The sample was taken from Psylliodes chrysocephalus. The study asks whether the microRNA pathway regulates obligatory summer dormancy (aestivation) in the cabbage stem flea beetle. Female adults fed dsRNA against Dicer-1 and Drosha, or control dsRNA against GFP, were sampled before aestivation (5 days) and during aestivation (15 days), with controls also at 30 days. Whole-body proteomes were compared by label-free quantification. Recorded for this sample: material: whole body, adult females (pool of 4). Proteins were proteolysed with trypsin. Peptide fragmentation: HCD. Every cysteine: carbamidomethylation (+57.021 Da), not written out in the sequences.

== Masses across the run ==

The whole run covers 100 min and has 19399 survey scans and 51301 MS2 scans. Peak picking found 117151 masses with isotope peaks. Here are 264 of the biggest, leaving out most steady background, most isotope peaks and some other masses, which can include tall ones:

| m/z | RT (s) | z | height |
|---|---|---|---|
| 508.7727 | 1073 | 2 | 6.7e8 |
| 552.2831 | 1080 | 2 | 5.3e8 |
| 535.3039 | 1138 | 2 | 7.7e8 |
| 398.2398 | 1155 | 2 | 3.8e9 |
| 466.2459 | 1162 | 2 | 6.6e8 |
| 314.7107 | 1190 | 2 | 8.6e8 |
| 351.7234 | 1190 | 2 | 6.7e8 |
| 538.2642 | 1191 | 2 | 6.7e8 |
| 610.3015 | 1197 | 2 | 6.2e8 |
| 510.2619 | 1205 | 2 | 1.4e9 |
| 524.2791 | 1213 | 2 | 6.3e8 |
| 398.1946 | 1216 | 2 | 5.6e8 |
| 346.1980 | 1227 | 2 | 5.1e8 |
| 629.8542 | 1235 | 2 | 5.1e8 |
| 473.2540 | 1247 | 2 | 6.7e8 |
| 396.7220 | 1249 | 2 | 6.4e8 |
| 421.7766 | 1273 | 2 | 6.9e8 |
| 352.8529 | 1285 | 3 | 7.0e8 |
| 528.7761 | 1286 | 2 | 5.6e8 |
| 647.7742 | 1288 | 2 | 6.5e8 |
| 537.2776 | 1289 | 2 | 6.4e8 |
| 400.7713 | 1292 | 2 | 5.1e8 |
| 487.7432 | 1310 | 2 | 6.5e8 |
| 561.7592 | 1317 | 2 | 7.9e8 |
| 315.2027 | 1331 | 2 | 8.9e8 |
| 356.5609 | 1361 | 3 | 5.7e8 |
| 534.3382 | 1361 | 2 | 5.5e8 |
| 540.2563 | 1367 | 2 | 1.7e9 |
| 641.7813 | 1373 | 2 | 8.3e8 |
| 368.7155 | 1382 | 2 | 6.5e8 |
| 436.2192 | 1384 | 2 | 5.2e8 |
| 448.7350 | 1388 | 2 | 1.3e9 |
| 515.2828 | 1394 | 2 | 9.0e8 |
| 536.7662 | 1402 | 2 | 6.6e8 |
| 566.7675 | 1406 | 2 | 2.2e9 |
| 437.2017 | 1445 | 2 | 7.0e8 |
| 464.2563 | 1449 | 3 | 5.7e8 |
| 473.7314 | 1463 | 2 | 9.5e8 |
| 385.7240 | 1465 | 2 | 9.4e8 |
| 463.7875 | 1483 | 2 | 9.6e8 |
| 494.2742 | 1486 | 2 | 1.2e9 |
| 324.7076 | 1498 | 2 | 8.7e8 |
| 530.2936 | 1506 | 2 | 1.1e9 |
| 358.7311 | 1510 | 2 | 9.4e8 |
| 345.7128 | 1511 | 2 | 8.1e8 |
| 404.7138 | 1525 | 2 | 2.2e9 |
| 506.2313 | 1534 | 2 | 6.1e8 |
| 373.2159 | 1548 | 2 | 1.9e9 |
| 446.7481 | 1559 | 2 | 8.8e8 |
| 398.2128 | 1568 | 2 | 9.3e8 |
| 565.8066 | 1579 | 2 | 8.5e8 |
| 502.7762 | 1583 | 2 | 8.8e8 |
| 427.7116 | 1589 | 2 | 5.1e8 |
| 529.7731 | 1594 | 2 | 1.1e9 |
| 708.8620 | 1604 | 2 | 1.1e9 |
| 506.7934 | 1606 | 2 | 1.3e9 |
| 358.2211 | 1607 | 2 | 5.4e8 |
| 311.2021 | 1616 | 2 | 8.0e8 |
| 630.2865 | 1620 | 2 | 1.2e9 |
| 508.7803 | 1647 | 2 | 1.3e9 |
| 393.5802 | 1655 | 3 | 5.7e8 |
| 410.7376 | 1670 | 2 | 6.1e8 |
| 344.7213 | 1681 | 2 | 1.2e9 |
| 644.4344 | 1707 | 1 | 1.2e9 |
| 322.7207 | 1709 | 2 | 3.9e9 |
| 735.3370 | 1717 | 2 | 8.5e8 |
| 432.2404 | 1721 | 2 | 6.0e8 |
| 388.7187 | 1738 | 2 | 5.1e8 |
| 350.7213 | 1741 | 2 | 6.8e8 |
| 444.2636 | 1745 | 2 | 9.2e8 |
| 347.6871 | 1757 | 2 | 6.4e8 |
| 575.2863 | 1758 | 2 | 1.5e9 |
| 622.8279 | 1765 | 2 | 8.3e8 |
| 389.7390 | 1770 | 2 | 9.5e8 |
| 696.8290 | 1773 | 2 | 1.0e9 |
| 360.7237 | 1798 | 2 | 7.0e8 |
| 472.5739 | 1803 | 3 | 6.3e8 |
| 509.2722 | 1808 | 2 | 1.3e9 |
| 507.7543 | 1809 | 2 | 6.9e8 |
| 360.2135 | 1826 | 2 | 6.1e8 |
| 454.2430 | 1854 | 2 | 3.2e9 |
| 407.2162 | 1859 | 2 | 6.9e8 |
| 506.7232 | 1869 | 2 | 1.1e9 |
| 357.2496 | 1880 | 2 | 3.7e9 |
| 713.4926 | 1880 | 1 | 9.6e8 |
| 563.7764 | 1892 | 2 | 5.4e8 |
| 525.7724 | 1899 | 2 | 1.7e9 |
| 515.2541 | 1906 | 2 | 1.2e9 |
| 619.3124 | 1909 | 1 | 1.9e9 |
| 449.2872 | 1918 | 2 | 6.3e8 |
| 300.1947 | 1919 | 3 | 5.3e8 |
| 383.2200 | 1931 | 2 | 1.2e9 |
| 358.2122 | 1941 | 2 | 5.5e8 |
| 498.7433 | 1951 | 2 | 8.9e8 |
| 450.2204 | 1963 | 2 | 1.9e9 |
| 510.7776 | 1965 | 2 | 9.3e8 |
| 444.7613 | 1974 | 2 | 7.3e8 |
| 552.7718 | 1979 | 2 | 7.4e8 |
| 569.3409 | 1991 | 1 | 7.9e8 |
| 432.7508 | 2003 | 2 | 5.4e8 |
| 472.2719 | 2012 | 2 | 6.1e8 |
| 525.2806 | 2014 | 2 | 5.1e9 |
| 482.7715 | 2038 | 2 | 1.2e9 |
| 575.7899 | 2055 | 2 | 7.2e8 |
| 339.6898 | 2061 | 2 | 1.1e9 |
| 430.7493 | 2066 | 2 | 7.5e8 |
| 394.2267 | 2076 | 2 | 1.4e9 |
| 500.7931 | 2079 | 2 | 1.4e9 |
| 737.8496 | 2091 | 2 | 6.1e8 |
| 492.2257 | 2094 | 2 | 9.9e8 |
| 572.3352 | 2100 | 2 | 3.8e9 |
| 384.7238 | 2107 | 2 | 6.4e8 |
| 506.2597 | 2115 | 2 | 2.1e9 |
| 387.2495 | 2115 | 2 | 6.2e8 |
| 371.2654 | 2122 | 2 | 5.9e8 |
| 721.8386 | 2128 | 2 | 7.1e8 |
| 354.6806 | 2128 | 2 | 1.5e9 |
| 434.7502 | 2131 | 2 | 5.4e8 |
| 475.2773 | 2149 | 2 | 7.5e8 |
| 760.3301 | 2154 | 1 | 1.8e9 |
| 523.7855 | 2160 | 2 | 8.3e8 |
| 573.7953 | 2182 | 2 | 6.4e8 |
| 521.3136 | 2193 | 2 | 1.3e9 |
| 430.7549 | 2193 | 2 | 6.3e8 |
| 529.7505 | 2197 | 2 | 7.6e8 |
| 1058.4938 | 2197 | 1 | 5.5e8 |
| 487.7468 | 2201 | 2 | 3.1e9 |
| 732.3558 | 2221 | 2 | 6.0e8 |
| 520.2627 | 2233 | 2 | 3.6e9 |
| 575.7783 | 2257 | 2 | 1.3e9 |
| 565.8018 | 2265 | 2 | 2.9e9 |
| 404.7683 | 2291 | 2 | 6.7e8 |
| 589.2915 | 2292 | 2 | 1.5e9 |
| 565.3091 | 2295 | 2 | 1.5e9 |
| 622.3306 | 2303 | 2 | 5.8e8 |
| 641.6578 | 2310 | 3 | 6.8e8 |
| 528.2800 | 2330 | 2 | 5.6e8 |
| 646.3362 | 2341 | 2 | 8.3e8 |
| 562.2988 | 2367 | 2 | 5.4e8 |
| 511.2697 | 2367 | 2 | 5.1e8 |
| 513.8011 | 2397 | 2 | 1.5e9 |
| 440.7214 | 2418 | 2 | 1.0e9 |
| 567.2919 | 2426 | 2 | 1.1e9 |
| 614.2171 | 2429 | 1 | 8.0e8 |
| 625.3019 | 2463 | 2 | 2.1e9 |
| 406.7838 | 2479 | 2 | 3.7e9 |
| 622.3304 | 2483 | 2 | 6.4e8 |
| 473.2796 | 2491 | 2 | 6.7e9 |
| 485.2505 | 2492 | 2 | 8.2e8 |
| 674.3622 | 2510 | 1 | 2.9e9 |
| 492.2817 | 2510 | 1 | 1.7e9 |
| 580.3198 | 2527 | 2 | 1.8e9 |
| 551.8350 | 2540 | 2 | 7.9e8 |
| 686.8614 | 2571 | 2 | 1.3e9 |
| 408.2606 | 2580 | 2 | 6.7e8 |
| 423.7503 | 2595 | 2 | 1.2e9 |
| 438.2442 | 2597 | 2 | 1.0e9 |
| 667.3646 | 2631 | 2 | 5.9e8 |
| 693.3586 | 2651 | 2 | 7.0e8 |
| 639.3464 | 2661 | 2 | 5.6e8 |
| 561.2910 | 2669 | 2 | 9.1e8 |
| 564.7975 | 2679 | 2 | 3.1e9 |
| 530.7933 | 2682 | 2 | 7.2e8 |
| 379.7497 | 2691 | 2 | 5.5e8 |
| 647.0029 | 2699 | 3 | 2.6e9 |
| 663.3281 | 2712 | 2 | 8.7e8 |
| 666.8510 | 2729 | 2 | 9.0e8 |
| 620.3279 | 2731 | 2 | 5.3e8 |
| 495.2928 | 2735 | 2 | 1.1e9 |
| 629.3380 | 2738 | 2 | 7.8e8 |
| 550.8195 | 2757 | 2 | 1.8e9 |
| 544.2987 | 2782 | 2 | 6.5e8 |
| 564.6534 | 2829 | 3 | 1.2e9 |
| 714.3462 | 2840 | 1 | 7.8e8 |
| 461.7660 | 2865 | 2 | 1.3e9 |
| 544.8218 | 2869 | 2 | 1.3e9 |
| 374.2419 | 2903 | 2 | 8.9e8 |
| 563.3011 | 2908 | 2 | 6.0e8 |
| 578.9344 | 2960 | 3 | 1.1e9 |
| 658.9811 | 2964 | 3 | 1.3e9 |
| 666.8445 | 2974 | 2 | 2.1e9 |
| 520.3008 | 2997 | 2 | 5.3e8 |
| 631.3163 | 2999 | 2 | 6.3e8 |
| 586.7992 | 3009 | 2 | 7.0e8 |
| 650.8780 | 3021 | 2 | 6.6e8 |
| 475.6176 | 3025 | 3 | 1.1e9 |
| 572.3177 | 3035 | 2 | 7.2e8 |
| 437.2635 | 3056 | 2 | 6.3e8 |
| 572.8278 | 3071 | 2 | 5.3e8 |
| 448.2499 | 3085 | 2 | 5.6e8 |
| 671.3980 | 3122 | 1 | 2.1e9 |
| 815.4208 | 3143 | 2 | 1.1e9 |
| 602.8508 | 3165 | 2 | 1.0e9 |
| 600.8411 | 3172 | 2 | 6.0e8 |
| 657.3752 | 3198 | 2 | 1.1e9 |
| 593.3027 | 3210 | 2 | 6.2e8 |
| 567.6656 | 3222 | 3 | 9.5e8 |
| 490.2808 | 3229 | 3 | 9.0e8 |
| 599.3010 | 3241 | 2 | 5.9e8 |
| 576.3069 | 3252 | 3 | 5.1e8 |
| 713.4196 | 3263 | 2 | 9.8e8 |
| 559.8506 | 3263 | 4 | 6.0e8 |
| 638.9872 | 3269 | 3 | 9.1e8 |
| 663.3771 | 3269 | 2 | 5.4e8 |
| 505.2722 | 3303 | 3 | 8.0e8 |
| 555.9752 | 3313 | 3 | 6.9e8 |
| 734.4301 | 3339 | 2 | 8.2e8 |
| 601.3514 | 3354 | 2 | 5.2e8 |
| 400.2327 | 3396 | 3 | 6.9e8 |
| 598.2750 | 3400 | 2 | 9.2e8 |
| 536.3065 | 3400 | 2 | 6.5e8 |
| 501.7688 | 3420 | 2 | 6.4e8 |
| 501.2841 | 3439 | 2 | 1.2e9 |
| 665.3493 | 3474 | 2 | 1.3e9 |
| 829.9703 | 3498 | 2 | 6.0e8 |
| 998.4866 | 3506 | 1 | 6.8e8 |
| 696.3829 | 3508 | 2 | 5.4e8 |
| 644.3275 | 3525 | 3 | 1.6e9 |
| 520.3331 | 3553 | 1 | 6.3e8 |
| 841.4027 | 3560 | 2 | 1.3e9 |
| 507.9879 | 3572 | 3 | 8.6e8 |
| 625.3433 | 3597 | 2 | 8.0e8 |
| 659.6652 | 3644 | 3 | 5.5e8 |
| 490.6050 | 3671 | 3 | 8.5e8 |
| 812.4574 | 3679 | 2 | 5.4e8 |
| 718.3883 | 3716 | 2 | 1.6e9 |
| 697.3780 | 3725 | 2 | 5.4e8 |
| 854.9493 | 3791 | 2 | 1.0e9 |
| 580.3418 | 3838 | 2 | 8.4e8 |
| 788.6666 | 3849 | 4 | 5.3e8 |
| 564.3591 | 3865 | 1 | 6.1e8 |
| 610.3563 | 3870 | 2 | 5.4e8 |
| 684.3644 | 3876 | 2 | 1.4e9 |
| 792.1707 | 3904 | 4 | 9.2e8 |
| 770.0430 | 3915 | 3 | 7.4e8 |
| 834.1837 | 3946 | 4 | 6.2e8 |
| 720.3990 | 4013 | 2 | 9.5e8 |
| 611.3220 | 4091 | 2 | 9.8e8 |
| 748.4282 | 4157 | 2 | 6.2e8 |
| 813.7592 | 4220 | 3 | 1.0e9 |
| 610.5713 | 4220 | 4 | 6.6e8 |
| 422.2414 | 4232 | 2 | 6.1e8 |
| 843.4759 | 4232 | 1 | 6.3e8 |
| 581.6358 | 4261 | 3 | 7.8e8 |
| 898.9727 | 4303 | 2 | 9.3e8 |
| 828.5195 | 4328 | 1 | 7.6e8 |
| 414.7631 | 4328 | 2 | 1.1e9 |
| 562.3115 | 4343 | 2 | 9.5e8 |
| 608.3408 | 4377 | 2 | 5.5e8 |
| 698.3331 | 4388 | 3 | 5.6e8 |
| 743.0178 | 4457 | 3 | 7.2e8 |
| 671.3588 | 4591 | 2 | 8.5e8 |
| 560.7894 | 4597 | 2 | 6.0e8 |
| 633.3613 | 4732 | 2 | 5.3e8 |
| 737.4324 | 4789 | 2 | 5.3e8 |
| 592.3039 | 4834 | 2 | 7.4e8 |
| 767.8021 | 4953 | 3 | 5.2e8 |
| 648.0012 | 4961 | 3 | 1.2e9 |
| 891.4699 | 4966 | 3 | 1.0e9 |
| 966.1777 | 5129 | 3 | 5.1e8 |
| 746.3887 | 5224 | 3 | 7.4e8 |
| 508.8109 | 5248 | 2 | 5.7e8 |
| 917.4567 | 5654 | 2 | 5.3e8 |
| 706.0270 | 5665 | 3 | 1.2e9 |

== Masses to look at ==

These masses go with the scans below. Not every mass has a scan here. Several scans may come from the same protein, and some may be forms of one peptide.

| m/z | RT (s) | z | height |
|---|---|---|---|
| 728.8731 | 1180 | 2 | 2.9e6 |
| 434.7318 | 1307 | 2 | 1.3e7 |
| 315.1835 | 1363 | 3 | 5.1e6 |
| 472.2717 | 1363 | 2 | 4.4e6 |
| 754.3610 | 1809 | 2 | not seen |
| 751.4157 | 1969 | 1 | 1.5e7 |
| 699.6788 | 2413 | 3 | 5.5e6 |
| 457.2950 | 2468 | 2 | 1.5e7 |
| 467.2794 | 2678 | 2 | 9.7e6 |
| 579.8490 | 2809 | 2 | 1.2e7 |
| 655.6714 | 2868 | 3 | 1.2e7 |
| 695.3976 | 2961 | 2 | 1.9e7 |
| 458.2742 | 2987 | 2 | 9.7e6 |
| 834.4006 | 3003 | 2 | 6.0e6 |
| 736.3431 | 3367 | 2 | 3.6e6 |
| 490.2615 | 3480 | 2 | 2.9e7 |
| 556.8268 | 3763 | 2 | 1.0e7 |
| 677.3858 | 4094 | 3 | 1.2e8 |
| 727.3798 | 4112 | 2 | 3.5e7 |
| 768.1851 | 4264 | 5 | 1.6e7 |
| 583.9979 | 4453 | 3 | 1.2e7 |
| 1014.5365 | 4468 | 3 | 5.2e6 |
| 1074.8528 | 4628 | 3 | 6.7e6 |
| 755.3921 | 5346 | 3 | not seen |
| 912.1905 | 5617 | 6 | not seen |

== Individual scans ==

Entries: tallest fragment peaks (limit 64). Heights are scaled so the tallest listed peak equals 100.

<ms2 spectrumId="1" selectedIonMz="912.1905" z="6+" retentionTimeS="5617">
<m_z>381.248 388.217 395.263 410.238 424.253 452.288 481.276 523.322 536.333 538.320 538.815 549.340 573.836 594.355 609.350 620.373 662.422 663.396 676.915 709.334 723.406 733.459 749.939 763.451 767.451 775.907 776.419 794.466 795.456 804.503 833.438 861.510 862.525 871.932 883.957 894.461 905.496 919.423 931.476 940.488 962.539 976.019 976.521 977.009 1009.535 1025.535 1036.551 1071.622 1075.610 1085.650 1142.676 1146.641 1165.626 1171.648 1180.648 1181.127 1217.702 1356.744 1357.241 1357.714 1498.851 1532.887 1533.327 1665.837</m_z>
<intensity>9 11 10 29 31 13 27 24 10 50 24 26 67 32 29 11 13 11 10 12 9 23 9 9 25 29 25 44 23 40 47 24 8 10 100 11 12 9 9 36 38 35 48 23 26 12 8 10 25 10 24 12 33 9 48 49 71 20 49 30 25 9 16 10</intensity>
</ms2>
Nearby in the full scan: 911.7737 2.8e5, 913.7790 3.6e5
Fragment assignments: no assignments
Matches: no confident match

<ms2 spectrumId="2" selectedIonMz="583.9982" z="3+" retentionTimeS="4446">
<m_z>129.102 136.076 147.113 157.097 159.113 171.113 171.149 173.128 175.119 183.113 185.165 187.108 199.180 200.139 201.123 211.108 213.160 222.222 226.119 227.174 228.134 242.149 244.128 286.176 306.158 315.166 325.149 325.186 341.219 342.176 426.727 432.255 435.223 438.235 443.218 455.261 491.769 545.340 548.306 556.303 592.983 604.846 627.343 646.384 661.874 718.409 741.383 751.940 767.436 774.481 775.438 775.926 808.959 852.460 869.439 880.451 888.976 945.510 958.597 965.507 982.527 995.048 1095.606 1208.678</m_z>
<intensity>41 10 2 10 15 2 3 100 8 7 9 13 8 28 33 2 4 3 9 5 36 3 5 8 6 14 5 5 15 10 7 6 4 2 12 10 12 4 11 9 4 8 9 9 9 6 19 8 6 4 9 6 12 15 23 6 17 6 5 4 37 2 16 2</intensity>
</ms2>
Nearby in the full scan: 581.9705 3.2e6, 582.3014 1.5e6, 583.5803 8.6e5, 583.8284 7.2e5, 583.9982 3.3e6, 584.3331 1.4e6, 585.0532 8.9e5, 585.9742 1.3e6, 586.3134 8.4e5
Fragment assignments: no assignments
Matches: no reliable match

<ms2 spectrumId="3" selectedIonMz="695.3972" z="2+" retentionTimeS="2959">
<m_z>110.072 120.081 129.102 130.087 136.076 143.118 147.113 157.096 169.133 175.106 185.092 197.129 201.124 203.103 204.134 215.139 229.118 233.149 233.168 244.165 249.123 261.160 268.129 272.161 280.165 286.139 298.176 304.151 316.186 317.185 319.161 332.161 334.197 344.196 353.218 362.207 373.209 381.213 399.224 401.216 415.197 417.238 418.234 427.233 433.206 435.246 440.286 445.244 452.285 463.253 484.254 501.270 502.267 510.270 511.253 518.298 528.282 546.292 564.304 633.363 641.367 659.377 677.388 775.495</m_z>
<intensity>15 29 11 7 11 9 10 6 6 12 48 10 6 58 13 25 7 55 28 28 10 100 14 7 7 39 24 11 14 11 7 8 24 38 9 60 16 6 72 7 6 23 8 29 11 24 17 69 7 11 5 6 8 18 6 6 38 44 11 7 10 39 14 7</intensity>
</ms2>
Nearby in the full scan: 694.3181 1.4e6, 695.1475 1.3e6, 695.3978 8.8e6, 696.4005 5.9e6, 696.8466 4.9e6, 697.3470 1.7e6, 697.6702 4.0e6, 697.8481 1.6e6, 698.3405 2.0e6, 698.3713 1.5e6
Fragment assignments:
mz,ion
129.102,y1-H2O
130.087,y1-NH3
147.113,y1
201.124,a2
229.118,b2
775.495,y7
Matches:
  LDNNGVTVITTLK selected as M+2 (very weak, 35%)
  another sequence or form (moderate, 65%)
Source protein: FYVE-type domain-containing protein (PSYICH_LOCUS6084, A0A9P0CK12), if the peptide is right

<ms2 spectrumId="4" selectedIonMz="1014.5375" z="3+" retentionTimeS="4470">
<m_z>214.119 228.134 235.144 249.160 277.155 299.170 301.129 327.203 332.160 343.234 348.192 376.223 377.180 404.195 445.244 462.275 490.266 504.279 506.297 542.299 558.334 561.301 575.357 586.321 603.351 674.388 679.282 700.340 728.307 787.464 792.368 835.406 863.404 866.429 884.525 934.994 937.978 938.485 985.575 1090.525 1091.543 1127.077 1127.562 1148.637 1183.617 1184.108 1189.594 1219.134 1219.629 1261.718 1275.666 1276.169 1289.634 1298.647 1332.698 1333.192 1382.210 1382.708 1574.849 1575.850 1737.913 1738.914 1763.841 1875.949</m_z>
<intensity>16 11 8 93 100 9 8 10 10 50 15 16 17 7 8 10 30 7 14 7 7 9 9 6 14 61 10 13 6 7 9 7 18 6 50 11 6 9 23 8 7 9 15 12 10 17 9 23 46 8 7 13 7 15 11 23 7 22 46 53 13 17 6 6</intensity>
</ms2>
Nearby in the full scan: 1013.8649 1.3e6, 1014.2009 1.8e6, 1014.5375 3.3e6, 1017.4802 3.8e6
Fragment assignments:
mz,ion
214.119,VN internal
228.134,NI internal
249.160,a2
277.155,b2
299.170,NIA internal
301.129,YH internal
327.203,VNI internal
332.160,PAY internal
343.234,y3
376.223,b3
377.180,YVN internal
445.244,LPAY internal
462.275,a4
490.266,b4
506.297,y4
542.299,PLPAY internal
575.357,a5
586.321,b5-NH3
603.351,b5
674.388,b6
787.464,b7
884.525,y8
937.978,y16^2+
938.485,y16^2+ isotope
985.575,y9
1127.077,b19^2+
1148.637,y10
1183.617,b20^2+
1219.134,y21^2+
1219.629,y21^2+ isotope
1261.718,y11
1275.666,y22^2+
1276.169,y22^2+ isotope
1332.698,y23^2+
1333.192,y23^2+ isotope
1382.210,y24^2+
1382.708,y24^2+ isotope
1574.849,y14
1575.850,y14 isotope
1737.913,y15
1738.914,y15 isotope
Matches:
  IYVNIALTNYHYPTDLYTPLPAYPVK selected as M+2 (weak, 55%)
  IYVNIALTN(deam)YHYPTDLYTPLPAYPVK selected as M+1 (weak, 45%)
Source protein: Lysosomal Pro-X carboxypeptidase (PSYICH_LOCUS10000, A0A9P0CWU0)

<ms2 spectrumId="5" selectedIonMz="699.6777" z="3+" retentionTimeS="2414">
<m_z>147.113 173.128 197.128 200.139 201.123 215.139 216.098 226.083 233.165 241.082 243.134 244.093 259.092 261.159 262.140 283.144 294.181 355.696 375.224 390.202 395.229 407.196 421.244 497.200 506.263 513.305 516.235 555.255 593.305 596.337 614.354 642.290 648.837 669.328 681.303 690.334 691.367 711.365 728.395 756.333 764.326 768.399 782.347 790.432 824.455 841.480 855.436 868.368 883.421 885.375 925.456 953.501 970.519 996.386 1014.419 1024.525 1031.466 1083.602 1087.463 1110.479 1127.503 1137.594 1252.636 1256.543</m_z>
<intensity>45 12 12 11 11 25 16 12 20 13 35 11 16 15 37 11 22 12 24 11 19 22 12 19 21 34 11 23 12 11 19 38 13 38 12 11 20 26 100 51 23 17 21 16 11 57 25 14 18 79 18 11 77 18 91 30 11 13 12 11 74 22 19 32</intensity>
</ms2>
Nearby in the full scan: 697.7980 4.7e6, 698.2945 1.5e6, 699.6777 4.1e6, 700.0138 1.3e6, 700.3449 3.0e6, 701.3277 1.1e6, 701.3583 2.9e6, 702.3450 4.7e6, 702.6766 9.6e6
Fragment assignments:
mz,ion
147.113,y1
197.128,IT-H2O internal
215.139,IT internal
216.098,TN internal
226.083,EN-H2O internal
241.082,EE-H2O internal
243.134,IE internal
244.093,EN internal
259.092,EE internal
294.181,y2
355.696,b7-H2O^2+
395.229,y3
421.244,b8^2+
513.305,b5
555.255,y4
596.337,b6-H2O
614.354,b6
642.290,y5
711.365,b7-NH3
728.395,b7
756.333,y6
824.455,b8-NH3
841.480,b8
885.375,y7
953.501,b9-NH3
970.519,b9
1014.419,y8
1083.602,b10
1110.479,y9-NH3
1127.503,y9
1256.543,y10
Matches:
  KVDGITNIELEENSCTFK (very strong, 99%)
Source protein: Agenet-like domain-containing protein (PSYICH_LOCUS2203, A0A9P0CHW2)

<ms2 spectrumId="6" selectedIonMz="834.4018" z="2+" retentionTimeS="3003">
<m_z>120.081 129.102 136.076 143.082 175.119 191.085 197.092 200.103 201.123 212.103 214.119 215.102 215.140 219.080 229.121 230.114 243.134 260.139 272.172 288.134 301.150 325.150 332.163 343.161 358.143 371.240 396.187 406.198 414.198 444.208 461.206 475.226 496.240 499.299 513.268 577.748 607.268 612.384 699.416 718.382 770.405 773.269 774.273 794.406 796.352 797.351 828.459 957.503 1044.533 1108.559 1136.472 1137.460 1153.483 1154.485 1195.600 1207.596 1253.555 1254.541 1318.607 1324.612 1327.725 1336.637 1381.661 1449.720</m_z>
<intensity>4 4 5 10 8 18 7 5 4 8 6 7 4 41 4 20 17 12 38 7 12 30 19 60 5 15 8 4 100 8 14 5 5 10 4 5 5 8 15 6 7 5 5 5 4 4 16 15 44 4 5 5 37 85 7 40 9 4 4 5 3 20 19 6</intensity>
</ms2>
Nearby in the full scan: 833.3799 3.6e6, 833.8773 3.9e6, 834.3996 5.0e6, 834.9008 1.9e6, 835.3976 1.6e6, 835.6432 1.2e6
Fragment assignments:
mz,ion
136.076,Imm-Y
175.119,y1
191.085,a2
219.080,b2
272.172,y2
332.163,b3
371.240,y3
406.198,LEY internal
461.206,b4
499.299,y4
612.384,y5
699.416,y6
828.459,y7
957.503,y8
1044.533,y9
1207.596,y10
1336.637,y11
1449.720,y12
Matches:
  SMLEYSEESLQVPR (very strong, 99%)
Source protein: Agenet-like domain-containing protein (PSYICH_LOCUS2203, A0A9P0CHW2)

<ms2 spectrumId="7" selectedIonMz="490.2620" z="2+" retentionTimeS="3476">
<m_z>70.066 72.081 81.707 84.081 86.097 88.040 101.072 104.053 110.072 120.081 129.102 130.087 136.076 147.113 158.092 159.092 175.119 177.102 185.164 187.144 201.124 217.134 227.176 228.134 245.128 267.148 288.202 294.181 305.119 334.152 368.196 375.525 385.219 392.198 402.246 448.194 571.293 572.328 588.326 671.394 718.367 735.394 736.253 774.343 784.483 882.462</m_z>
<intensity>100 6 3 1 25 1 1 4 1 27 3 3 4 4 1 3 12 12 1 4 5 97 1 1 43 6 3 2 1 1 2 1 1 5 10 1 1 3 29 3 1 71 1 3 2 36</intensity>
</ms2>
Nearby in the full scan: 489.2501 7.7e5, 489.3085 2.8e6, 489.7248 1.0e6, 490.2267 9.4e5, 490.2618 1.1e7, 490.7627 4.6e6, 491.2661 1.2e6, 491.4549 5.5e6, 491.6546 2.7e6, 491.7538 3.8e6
Fragment assignments:
mz,ion
70.066,Imm-P
86.097,Imm-L/I
120.081,Imm-F
158.092,y1-NH3
159.092,Imm-W
175.119,y1
217.134,a2
228.134,NL internal
245.128,b2
288.202,y2
385.219,y3-NH3
392.198,b3
402.246,y3
571.293,y4-NH3
588.326,y4
718.367,y5-NH3
735.394,y5
882.462,y6
Matches:
  PFFWNLR (very strong, 99%)
Source protein: FYVE-type domain-containing protein (PSYICH_LOCUS6084, A0A9P0CK12)

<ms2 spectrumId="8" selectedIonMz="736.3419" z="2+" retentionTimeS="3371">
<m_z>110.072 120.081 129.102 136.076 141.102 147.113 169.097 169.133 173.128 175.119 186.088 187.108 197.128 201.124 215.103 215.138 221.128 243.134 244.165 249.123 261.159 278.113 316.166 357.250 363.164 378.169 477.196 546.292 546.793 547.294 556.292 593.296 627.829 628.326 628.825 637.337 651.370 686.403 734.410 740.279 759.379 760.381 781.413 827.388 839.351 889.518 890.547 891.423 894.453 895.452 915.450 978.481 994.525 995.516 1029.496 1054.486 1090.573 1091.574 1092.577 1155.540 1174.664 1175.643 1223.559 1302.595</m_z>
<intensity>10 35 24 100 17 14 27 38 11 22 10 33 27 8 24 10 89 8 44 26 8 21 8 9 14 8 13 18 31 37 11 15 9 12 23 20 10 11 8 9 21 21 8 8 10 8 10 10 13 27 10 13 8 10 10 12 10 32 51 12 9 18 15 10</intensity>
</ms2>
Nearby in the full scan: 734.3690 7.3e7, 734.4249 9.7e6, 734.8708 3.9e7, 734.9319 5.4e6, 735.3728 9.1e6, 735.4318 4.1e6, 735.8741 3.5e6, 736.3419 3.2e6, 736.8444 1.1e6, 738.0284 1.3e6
Fragment assignments:
mz,ion
120.081,Imm-F
129.102,y1-H2O
136.076,Imm-Y
147.113,y1
221.128,a2
244.165,y2
249.123,b2
357.250,y3
363.164,b3
378.169,YVD internal
734.410,y6
978.481,y8
1223.559,y10
Matches:
  TFNMDEYVDIPK (very strong, 99%)
Source protein: Glucosamine-6-phosphate isomerase (PSYICH_LOCUS4717, A0A9P0CQ95)

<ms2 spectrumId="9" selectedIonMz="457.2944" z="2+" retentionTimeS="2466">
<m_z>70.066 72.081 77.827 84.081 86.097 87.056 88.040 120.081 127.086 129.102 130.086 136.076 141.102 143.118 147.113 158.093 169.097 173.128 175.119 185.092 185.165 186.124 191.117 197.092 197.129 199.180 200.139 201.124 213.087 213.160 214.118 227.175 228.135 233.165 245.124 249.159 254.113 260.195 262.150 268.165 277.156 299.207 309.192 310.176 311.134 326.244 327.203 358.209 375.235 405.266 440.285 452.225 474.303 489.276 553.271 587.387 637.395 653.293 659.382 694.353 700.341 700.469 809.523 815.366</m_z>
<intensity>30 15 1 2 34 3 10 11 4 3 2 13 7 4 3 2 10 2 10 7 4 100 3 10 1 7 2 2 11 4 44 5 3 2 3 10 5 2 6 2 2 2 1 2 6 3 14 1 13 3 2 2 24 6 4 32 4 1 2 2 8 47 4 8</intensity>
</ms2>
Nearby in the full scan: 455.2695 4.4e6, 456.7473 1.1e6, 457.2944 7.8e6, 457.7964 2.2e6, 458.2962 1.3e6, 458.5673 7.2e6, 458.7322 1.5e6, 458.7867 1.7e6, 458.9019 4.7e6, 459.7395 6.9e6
Fragment assignments:
mz,ion
72.081,Imm-V
86.097,Imm-L/I
87.056,a1
158.093,y1-NH3
173.128,IS-CO internal
175.119,y1
185.165,VL-CO internal
186.124,a2
197.092,b2-NH3
199.180,LL-CO internal
201.124,IS internal
213.160,VL internal
214.118,b2
227.175,LL internal
245.124,y2-NH3
262.150,y2
299.207,a3
309.192,b3-H2O
310.176,b3-NH3
326.244,VLL internal
327.203,b3
358.209,y3-NH3
375.235,y3
440.285,b4
474.303,y4
587.387,y5
700.469,y6
Matches:
  NVLLVISR (very strong, 99%)
Source protein: Agenet-like domain-containing protein (PSYICH_LOCUS2203, A0A9P0CHW2)

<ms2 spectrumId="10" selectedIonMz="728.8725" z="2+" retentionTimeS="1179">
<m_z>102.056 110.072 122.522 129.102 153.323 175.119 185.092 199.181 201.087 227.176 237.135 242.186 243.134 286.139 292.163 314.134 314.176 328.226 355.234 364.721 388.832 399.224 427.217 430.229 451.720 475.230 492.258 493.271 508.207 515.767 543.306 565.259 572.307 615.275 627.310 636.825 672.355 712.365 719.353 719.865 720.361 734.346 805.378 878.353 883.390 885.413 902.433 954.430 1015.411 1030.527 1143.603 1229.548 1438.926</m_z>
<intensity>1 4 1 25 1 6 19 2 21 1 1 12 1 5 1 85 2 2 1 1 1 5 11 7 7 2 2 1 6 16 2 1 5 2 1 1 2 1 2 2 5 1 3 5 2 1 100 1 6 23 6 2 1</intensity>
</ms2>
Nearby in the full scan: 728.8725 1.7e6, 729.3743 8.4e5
Fragment assignments:
mz,ion
102.056,Imm-E
175.119,y1
185.092,b2
201.087,AE internal
242.186,IK internal
243.134,EI internal
286.139,a3
314.134,b3
399.224,a4
427.217,b4
451.720,y8^2+
515.767,y9^2+
572.307,y10^2+
636.825,y11^2+
672.355,y12^2+
719.865,parent-H2O^2+
720.361,parent-NH3^2+
734.346,y6
805.378,y7
885.413,y8-NH3
902.433,y8
1030.527,y9
1143.603,y10
Matches:
  (ac)-AAEIKPATQSNER (very strong, 99%)
Source protein: FYVE-type domain-containing protein (PSYICH_LOCUS6084, A0A9P0CK12)

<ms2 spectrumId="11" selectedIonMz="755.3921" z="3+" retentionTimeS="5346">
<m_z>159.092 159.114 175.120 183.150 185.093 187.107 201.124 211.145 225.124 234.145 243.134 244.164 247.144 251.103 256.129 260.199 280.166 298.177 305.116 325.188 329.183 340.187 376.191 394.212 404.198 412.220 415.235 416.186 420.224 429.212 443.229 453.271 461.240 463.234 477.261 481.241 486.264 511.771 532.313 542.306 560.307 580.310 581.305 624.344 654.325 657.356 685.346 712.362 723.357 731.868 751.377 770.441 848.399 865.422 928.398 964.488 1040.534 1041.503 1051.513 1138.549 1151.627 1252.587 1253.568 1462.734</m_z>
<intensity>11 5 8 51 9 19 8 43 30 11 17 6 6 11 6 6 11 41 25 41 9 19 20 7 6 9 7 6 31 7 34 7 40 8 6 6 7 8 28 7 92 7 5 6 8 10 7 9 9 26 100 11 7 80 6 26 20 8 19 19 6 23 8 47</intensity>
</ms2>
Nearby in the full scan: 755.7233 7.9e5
Fragment assignments:
mz,ion
159.092,Imm-W
159.114,SV-CO internal
183.150,IP-CO internal
185.093,PS internal
187.107,SV internal
201.124,LS internal
211.145,IP internal
225.124,b2-H2O
234.145,y2
243.134,b2
251.103,SY internal
280.166,PLS-H2O internal
298.177,PLS internal
325.188,PLN internal
340.187,b3
376.191,y6^2+
412.220,PLNS internal
420.224,y3
453.271,b4
461.240,PLSY internal
560.307,PLSYV internal
654.325,y5
657.356,PLSYVP internal
723.357,y13-NH3^2+
731.868,y13^2+
751.377,y6
848.399,y7-NH3
865.422,y7
964.488,y8
1051.513,y9
1138.549,y10
1252.587,y11
1462.734,y13
Matches:
  (ac)-SIPLSYVPLNSSVNPSFWSK (very strong, 99%)
Source protein: Ubiquitin-like modifier-activating enzyme ATG7 (PSYICH_LOCUS1482, A0A9P0G7F2)

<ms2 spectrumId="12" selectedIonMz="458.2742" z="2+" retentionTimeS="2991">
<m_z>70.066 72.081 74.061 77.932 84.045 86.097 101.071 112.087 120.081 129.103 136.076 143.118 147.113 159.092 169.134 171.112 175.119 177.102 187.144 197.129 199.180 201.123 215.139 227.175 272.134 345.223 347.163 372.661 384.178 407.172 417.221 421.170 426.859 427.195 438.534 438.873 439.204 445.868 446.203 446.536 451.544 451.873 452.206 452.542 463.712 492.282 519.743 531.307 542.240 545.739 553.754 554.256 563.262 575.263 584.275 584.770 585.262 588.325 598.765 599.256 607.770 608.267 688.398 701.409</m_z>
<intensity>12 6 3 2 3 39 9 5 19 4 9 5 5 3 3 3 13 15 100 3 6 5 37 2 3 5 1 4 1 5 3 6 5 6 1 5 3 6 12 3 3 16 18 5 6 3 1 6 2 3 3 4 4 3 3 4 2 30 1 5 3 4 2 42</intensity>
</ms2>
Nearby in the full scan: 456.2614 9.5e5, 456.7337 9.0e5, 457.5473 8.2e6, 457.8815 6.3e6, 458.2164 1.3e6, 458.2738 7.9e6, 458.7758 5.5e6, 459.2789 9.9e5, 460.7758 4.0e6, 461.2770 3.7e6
Fragment assignments:
mz,ion
74.061,a1
86.097,Imm-L/I
112.087,Imm-R-NH3
143.118,LG-CO internal
159.092,Imm-W
171.112,LG internal
175.119,y1
187.144,a2
197.129,b2-H2O
199.180,LL-CO internal
215.139,b2
227.175,LL internal
345.223,y3
531.307,y4
588.325,y5
701.409,y6
Matches:
  TLLGWGIR (very strong, 98%)
Source protein: Ubiquitin-like modifier-activating enzyme ATG7 (PSYICH_LOCUS1482, A0A9P0G7F2)

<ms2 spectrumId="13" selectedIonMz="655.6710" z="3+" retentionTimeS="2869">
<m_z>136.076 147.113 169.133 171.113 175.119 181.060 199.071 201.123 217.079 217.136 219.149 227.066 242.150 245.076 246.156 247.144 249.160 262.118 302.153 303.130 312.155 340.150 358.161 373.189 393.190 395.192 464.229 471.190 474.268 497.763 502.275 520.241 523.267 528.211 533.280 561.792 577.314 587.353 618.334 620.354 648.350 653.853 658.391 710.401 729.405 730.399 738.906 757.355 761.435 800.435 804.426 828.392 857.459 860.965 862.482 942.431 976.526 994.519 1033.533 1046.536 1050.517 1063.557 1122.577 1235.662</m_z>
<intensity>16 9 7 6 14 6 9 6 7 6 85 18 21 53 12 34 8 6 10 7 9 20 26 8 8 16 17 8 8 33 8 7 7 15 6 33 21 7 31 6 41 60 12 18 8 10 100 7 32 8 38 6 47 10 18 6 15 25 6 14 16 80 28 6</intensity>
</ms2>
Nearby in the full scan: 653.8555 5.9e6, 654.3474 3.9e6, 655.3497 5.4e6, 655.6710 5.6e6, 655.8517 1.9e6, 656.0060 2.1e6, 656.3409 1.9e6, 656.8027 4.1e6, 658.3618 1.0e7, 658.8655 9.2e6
Fragment assignments:
mz,ion
171.113,GL internal
175.119,y1
217.079,a2
227.066,b2-H2O
242.150,IQ internal
245.076,b2
246.156,y2
302.153,LMG internal
340.150,b3-H2O
358.161,b3
373.189,MGLA internal
471.190,b4-H2O
497.763,y9^2+
502.275,y4
528.211,b5-H2O
533.280,y10^2+
561.792,y11^2+
618.334,y12^2+
653.853,y13^2+
710.401,y14^2+
729.405,y6
730.399,y15-NH3^2+
738.906,y15^2+
800.435,y7
804.426,y16^2+
857.459,y8
860.965,y17^2+
994.519,y9
1122.577,y11
1235.662,y12
Matches:
  EDLMGLAIGAHGANIQQAR (very strong, 99%)
Source protein: Agenet-like domain-containing protein (PSYICH_LOCUS2203, A0A9P0CHW2)

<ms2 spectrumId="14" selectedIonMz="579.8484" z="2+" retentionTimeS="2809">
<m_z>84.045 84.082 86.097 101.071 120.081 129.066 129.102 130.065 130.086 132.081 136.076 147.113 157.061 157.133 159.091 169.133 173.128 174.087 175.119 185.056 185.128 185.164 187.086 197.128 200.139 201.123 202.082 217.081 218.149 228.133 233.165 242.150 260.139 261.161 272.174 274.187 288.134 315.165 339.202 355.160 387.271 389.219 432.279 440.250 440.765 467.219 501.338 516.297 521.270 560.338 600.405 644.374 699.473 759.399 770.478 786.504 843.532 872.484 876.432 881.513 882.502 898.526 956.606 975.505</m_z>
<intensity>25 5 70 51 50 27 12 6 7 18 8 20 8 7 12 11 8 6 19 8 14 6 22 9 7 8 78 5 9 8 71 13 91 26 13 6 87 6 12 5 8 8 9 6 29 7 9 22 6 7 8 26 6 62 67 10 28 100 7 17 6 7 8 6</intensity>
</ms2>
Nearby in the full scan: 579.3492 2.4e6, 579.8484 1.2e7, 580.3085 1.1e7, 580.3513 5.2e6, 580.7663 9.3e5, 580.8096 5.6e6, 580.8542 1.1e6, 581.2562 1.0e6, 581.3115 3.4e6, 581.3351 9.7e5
Fragment assignments:
mz,ion
84.045,Imm-Q-NH3
84.082,Imm-K-NH3
86.097,Imm-L/I
101.071,Imm-Q
120.081,Imm-F
129.102,y1-H2O
130.086,y1-NH3
147.113,y1
200.139,y2-H2O
201.123,y2-NH3
218.149,y2
233.165,a2
261.161,b2
339.202,LQP internal
389.219,b3
432.279,y4
440.250,PLQT internal
440.765,y8-H2O^2+
560.338,y5
770.478,y7
881.513,y8-NH3
898.526,y8
Matches:
  FLQPLQTLAK (very strong, 99%)
Source protein: N-alpha-acetyltransferase 15, NatA auxiliary subunit (PSYICH_LOCUS7140, A0A9P0CUE7)
Another precursor seems to contribute: TWIDQELVR, 2+, precursor 580.31. Ions: y1 175.119, y2 274.187, b2 288.134, y3 387.271, y5 644.374, y6 759.399, y7 872.484

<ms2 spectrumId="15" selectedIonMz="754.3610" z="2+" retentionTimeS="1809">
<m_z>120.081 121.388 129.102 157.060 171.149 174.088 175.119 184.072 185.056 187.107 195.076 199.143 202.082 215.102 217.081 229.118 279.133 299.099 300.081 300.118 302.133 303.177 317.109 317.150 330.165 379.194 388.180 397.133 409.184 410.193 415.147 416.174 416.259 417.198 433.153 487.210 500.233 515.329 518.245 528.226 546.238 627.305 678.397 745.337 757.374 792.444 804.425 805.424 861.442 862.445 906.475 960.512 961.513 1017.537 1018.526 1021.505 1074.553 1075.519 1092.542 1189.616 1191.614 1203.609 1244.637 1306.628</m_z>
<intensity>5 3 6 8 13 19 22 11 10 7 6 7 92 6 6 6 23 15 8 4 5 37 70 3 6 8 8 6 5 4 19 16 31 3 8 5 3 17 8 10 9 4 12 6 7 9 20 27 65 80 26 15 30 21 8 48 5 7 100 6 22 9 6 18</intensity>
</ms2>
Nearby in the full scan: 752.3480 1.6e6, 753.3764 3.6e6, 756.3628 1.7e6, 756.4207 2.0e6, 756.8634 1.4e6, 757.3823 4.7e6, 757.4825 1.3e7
Fragment assignments:
mz,ion
174.088,a2
175.119,y1
184.072,b2-H2O
185.056,b2-NH3
187.107,DV-CO internal
202.082,b2
215.102,DV internal
299.099,b3-H2O
300.081,b3-NH3
302.133,SDV internal
303.177,y3
317.109,b3
388.180,a4
416.174,b4
416.259,y4
487.210,b5
515.329,y5
678.397,y6
792.444,y7
906.475,y8
1021.505,y9
1074.553,y10-H2O
1075.519,y10-NH3
1092.542,y10
1191.614,y11
1306.628,y12
Matches:
  NSDVADNNYVLGAR (weak, 50%)
  NSDVADNNYVIGAR (weak, 50%)
Source protein: Lysosomal Pro-X carboxypeptidase (PSYICH_LOCUS10000, A0A9P0CWU0)

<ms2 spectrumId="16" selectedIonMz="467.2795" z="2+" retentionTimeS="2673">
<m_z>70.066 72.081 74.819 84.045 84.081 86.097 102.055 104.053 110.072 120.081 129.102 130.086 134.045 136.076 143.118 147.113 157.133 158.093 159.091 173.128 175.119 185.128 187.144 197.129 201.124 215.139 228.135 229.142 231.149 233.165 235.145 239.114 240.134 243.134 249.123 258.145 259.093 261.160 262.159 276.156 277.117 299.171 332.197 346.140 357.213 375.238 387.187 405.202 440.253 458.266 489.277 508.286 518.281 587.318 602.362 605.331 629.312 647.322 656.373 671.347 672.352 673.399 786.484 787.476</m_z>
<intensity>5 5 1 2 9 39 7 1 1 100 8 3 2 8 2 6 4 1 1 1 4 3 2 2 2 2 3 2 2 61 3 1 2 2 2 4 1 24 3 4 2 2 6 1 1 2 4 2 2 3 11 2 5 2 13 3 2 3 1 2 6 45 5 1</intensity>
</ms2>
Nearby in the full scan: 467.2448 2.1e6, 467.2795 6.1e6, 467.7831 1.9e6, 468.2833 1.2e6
Fragment assignments:
mz,ion
86.097,Imm-L/I
120.081,Imm-F
157.133,LA-CO internal
158.093,y1-NH3
173.128,LS-CO internal
175.119,y1
185.128,LA internal
201.124,LS internal
228.135,LN internal
233.165,a2
261.160,b2
299.171,ALN internal
332.197,b3
375.238,y3
489.277,y4
602.362,y5
656.373,y6-NH3
673.399,y6
786.484,y7
Matches:
  FLALNLSR (very strong, 99%)
Source protein: Ubiquitin-like modifier-activating enzyme ATG7 (PSYICH_LOCUS1482, A0A9P0G7F2)

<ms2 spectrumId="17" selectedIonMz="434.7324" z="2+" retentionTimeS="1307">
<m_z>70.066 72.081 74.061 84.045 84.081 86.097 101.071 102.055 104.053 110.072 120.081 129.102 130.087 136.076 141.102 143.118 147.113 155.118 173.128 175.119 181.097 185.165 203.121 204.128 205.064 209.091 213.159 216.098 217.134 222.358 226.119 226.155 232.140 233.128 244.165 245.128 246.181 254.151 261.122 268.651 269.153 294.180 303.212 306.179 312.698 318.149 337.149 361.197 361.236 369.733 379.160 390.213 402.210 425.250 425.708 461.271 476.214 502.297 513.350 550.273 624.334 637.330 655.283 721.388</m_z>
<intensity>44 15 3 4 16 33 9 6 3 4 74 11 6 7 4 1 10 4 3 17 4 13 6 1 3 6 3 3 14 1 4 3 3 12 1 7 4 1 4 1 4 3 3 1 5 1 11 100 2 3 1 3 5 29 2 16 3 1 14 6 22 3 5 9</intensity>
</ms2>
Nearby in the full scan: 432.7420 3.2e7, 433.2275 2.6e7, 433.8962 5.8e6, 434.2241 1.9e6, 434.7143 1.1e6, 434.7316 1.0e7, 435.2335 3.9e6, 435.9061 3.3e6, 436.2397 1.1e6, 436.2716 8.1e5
Fragment assignments:
mz,ion
70.066,Imm-P
72.081,Imm-V
84.045,Imm-Q-NH3
84.081,Imm-K-NH3
101.071,Imm-Q
120.081,Imm-F
129.102,y1-H2O
130.087,y1-NH3
136.076,Imm-Y
147.113,y1
216.098,SQ internal
217.134,a2
233.128,PY-CO internal
245.128,b2
246.181,y2
261.122,PY internal
361.197,y6^2+
379.160,YSQ internal
461.271,y4
476.214,PYSQ internal
624.334,y5
721.388,y6
Matches:
  FPYSQVK (very strong, 98%)
Source protein: Agenet-like domain-containing protein (PSYICH_LOCUS2203, A0A9P0CHW2)

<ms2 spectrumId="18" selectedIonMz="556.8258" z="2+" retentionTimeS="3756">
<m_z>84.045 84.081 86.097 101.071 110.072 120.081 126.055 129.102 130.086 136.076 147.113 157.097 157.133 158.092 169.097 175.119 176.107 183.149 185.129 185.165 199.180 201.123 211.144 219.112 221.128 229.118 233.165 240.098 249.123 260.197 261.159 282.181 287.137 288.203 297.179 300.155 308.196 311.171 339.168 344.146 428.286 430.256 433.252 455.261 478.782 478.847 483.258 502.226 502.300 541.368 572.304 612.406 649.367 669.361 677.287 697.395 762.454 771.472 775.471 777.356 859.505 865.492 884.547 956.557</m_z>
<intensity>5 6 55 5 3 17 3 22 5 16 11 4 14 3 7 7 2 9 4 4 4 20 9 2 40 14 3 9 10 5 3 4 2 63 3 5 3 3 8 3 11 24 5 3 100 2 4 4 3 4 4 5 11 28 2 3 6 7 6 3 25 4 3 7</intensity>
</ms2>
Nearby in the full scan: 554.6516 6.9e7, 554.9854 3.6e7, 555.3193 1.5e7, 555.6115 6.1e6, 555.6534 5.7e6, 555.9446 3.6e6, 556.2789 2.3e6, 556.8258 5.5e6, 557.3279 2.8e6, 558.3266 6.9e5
Fragment assignments:
mz,ion
86.097,Imm-L/I
120.081,Imm-F
129.102,a2
157.097,b2
158.092,y1-NH3
175.119,y1
183.149,PL-CO internal
201.123,DL-CO internal
211.144,PL internal
229.118,DL internal
233.165,LF-CO internal
261.159,LF internal
288.203,y2
308.196,PPL internal
430.256,y7^2+
478.782,y8^2+
502.300,y4
572.304,PLFVD internal
649.367,y5
669.361,PPLFVD internal
762.454,y6
859.505,y7
956.557,y8
Matches:
  GVPPLFVDLR (very strong, 99%)
Source protein: N-alpha-acetyltransferase 15, NatA auxiliary subunit (PSYICH_LOCUS7140, A0A9P0CUE7)

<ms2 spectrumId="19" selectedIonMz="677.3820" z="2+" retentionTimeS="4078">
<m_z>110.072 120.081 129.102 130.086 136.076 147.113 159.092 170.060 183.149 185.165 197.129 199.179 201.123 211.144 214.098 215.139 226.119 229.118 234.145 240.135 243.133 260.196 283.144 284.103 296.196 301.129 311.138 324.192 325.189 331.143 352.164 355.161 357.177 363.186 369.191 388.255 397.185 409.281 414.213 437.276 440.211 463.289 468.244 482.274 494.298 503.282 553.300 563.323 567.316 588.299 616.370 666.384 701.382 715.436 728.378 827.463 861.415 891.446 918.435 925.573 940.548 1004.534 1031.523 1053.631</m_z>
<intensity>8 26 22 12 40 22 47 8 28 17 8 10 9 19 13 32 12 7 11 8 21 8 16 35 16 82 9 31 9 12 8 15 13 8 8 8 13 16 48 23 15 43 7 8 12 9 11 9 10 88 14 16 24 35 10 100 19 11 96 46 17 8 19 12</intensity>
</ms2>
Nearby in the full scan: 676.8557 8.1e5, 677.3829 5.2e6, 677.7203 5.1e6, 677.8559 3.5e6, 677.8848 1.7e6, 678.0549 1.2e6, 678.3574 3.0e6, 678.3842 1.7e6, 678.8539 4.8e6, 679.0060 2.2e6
Fragment assignments:
mz,ion
129.102,y1-H2O
130.086,y1-NH3
147.113,y1
159.092,Imm-W
284.103,b2-NH3
301.129,b2
325.189,LPN internal
357.177,DLQ internal
388.255,y3
397.185,b3-NH3
414.213,b3
440.211,PNID internal
503.282,y4
553.300,PNIDL internal
616.370,y5
827.463,y7
940.548,y8
1053.631,y9
Matches:
  WNLLPNIDLQK (very strong, 98%)
Source protein: Ubiquitin-like modifier-activating enzyme ATG7 (PSYICH_LOCUS1482, A0A9P0G7F2)
Another precursor seems to contribute: LEEDKLYLTPIVEQVIK, 3+, precursor 677.39. Ions: b2 243.133, y2 260.196, y6 715.436, b6 728.378, b7 891.446, y8 925.573, b8 1004.534

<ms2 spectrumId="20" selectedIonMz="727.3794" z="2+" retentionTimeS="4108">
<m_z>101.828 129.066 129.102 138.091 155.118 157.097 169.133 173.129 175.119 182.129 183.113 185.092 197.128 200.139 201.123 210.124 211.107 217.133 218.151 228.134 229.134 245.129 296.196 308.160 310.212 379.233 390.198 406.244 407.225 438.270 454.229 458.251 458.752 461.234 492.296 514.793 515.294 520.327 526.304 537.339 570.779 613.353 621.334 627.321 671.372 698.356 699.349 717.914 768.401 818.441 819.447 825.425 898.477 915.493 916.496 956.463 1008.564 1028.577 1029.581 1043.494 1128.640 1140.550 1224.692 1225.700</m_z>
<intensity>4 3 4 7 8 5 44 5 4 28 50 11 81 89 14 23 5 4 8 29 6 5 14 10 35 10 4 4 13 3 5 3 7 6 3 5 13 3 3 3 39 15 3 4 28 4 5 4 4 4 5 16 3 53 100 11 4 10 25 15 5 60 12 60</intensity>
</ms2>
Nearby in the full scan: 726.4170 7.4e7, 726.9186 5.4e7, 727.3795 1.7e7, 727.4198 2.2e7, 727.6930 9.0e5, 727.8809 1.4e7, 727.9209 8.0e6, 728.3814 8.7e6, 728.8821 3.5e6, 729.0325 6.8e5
Fragment assignments:
mz,ion
173.129,a2
175.119,y1
183.113,b2-H2O
201.123,b2
296.196,b3-H2O
492.296,y4
570.779,y10^2+
621.334,y5
627.321,y11^2+
768.401,y6
825.425,y7
956.463,y8
1043.494,y9
1140.550,y10
Matches:
  VTIPSMGFEFAVR (very strong, 99%)
Source protein: FYVE-type domain-containing protein (PSYICH_LOCUS6084, A0A9P0CK12)
Another precursor seems to contribute: QVPVLPFPLAGDAK, 2+, precursor 726.42. Ions: y2 218.151, b2 228.134, y4 390.198, y5 461.234, b5 537.339, y7 671.372, y8 818.441, y9 915.493, y10 1028.577, y12 1224.692

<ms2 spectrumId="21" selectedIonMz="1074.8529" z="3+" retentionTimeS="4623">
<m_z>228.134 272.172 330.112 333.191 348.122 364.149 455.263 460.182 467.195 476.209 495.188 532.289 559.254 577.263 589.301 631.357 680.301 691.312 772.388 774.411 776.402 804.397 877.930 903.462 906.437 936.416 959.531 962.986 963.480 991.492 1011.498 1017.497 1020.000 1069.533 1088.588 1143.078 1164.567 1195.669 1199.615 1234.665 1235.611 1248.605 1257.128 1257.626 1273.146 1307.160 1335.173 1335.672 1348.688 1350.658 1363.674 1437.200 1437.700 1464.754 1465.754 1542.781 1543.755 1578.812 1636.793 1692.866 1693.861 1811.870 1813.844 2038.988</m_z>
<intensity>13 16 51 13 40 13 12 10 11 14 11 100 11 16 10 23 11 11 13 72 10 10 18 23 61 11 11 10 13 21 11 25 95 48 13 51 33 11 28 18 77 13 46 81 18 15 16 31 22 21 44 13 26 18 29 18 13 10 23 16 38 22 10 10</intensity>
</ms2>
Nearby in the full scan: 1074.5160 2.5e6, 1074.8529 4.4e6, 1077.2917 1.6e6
Fragment assignments:
mz,ion
228.134,GGI internal
330.112,b3-H2O
333.191,y3
348.122,b3
364.149,SEF internal
467.195,a4
495.188,b4
774.411,y8
877.930,y17^2+
903.462,y9
906.437,y18^2+
936.416,b9
962.986,y19^2+
963.480,y19^2+ isotope
991.492,y20^2+
1011.498,y21-NH3^2+
1017.497,y10
1020.000,y21^2+
1069.533,y22^2+
1143.078,y23^2+
1164.567,y11
1199.615,y24^2+
1235.611,y12
1248.605,y25-NH3^2+
1257.128,y25^2+
1257.626,y25^2+ isotope
1335.173,y27^2+
1335.672,y27^2+ isotope
1348.688,y13
1363.674,y28^2+
1437.200,y29^2+
1437.700,y29^2+ isotope
1542.781,y15
1811.870,y18
2038.988,y21
Matches:
  MSEFGGVDLFVGGIGPDGHIAFNEPGSSLASR selected as M+2 (very strong, 99%)
Source protein: Glucosamine-6-phosphate isomerase (PSYICH_LOCUS4717, A0A9P0CQ95)

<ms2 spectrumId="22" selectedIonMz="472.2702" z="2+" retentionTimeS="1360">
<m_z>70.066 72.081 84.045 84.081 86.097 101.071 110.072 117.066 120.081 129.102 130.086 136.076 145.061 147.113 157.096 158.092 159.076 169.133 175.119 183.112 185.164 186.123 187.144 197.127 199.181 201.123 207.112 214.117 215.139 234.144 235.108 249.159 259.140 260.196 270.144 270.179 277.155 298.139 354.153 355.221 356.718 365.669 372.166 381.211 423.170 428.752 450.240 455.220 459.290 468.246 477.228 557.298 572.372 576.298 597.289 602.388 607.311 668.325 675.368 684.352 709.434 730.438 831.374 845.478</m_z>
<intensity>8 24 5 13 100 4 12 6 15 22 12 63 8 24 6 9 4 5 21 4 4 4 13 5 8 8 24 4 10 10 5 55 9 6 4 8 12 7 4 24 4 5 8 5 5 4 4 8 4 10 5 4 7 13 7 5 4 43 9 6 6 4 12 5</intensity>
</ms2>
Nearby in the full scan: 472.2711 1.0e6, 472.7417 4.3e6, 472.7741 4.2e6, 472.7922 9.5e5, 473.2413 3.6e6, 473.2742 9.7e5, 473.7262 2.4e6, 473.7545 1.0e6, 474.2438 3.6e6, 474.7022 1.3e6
Fragment assignments:
mz,ion
84.045,Imm-Q-NH3
84.081,Imm-K-NH3
86.097,Imm-L/I
101.071,Imm-Q
110.072,Imm-H
120.081,Imm-F
129.102,y1-H2O
130.086,y1-NH3
147.113,y1
207.112,a2
235.108,b2
260.196,y2
354.153,b3-H2O
355.221,y6^2+
372.166,b3
428.752,y7^2+
459.290,y4
572.372,y5
684.352,b6
709.434,y6
Matches:
  SFHIQAIK (very strong, 99%)
Source protein: Lysosomal Pro-X carboxypeptidase (PSYICH_LOCUS10000, A0A9P0CWU0)
Another precursor seems to contribute: LYAESFSK, 2+, precursor 472.74. Ions: y2 234.144, b2 277.155, y3 381.211, y4 468.246, y5 597.289, y6 668.325

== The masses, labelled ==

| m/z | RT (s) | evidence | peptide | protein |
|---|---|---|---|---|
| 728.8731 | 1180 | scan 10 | (ac)-AAEIKPATQSNER | FYVE-type domain-containing protein (A0A9P0CK12) |
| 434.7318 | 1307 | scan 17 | FPYSQVK | Agenet-like domain-containing protein (A0A9P0CHW2) |
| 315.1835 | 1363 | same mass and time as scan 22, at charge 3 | SFHIQAIK | Lysosomal Pro-X carboxypeptidase (A0A9P0CWU0) |
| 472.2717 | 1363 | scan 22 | SFHIQAIK | Lysosomal Pro-X carboxypeptidase (A0A9P0CWU0) |
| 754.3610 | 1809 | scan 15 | NSDVADNNYVLGAR (I or L uncertain) | Lysosomal Pro-X carboxypeptidase (A0A9P0CWU0) |
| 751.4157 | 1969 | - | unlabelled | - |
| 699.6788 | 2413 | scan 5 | KVDGITNIELEENSCTFK | Agenet-like domain-containing protein (A0A9P0CHW2) |
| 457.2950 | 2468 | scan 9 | NVLLVISR | Agenet-like domain-containing protein (A0A9P0CHW2) |
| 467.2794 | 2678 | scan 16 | FLALNLSR | Ubiquitin-like modifier-activating enzyme ATG7 (A0A9P0G7F2) |
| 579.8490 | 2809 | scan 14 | FLQPLQTLAK | N-alpha-acetyltransferase 15, NatA auxiliary subunit (A0A9P0CUE7) |
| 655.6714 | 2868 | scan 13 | EDLMGLAIGAHGANIQQAR | Agenet-like domain-containing protein (A0A9P0CHW2) |
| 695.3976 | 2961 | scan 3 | LDNNGVTVITTLK selected as M+2 (only a guess) | FYVE-type domain-containing protein (A0A9P0CK12), if the peptide is right |
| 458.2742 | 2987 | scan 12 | TLLGWGIR | Ubiquitin-like modifier-activating enzyme ATG7 (A0A9P0G7F2) |
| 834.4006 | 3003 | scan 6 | SMLEYSEESLQVPR | Agenet-like domain-containing protein (A0A9P0CHW2) |
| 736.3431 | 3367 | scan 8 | TFNMDEYVDIPK | Glucosamine-6-phosphate isomerase (A0A9P0CQ95) |
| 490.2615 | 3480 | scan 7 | PFFWNLR | FYVE-type domain-containing protein (A0A9P0CK12) |
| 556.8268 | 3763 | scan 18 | GVPPLFVDLR | N-alpha-acetyltransferase 15, NatA auxiliary subunit (A0A9P0CUE7) |
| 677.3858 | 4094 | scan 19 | WNLLPNIDLQK | Ubiquitin-like modifier-activating enzyme ATG7 (A0A9P0G7F2) |
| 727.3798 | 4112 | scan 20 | VTIPSMGFEFAVR | FYVE-type domain-containing protein (A0A9P0CK12) |
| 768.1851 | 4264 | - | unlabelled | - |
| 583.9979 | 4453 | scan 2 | unlabelled | - |
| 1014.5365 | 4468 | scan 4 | IYVNIALTNYHYPTDLYTPLPAYPVK selected as M+2 (uncertain) | Lysosomal Pro-X carboxypeptidase (A0A9P0CWU0) |
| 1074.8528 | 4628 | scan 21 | MSEFGGVDLFVGGIGPDGHIAFNEPGSSLASR selected as M+2 | Glucosamine-6-phosphate isomerase (A0A9P0CQ95) |
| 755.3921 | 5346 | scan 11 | (ac)-SIPLSYVPLNSSVNPSFWSK | Ubiquitin-like modifier-activating enzyme ATG7 (A0A9P0G7F2) |
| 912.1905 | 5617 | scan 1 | unlabelled | - |

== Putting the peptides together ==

- Scans 4, 15 and 22: 3 peptides of Lysosomal Pro-X carboxypeptidase (PSYICH_LOCUS10000, A0A9P0CWU0). These scans cover residues 274-299 and 453-474 of its 480 residues.
- Scans 5, 6, 9, 13 and 17: 5 peptides of Agenet-like domain-containing protein (PSYICH_LOCUS2203, A0A9P0CHW2). These scans cover residues 70-76, 194-201, 256-292 and 306-319 of its 619 residues.
- Scans 7, 10 and 20: 3 peptides of FYVE-type domain-containing protein (PSYICH_LOCUS6084, A0A9P0CK12). These scans cover residues 2-14, 300-306 and 337-349 of its 406 residues. Scan 3 may belong here too.
- Scans 8 and 21: 2 peptides of Glucosamine-6-phosphate isomerase (PSYICH_LOCUS4717, A0A9P0CQ95). These scans cover residues 68-79 and 125-156 of its 286 residues.
- Scans 11, 12, 16 and 19: 4 peptides of Ubiquitin-like modifier-activating enzyme ATG7 (PSYICH_LOCUS1482, A0A9P0G7F2). These scans cover residues 2-21, 253-260, 330-340 and 361-368 of its 688 residues.
- Scans 14 and 18: 2 peptides of N-alpha-acetyltransferase 15, NatA auxiliary subunit (PSYICH_LOCUS7140, A0A9P0CUE7). These scans cover residues 320-329 and 661-670 of its 862 residues.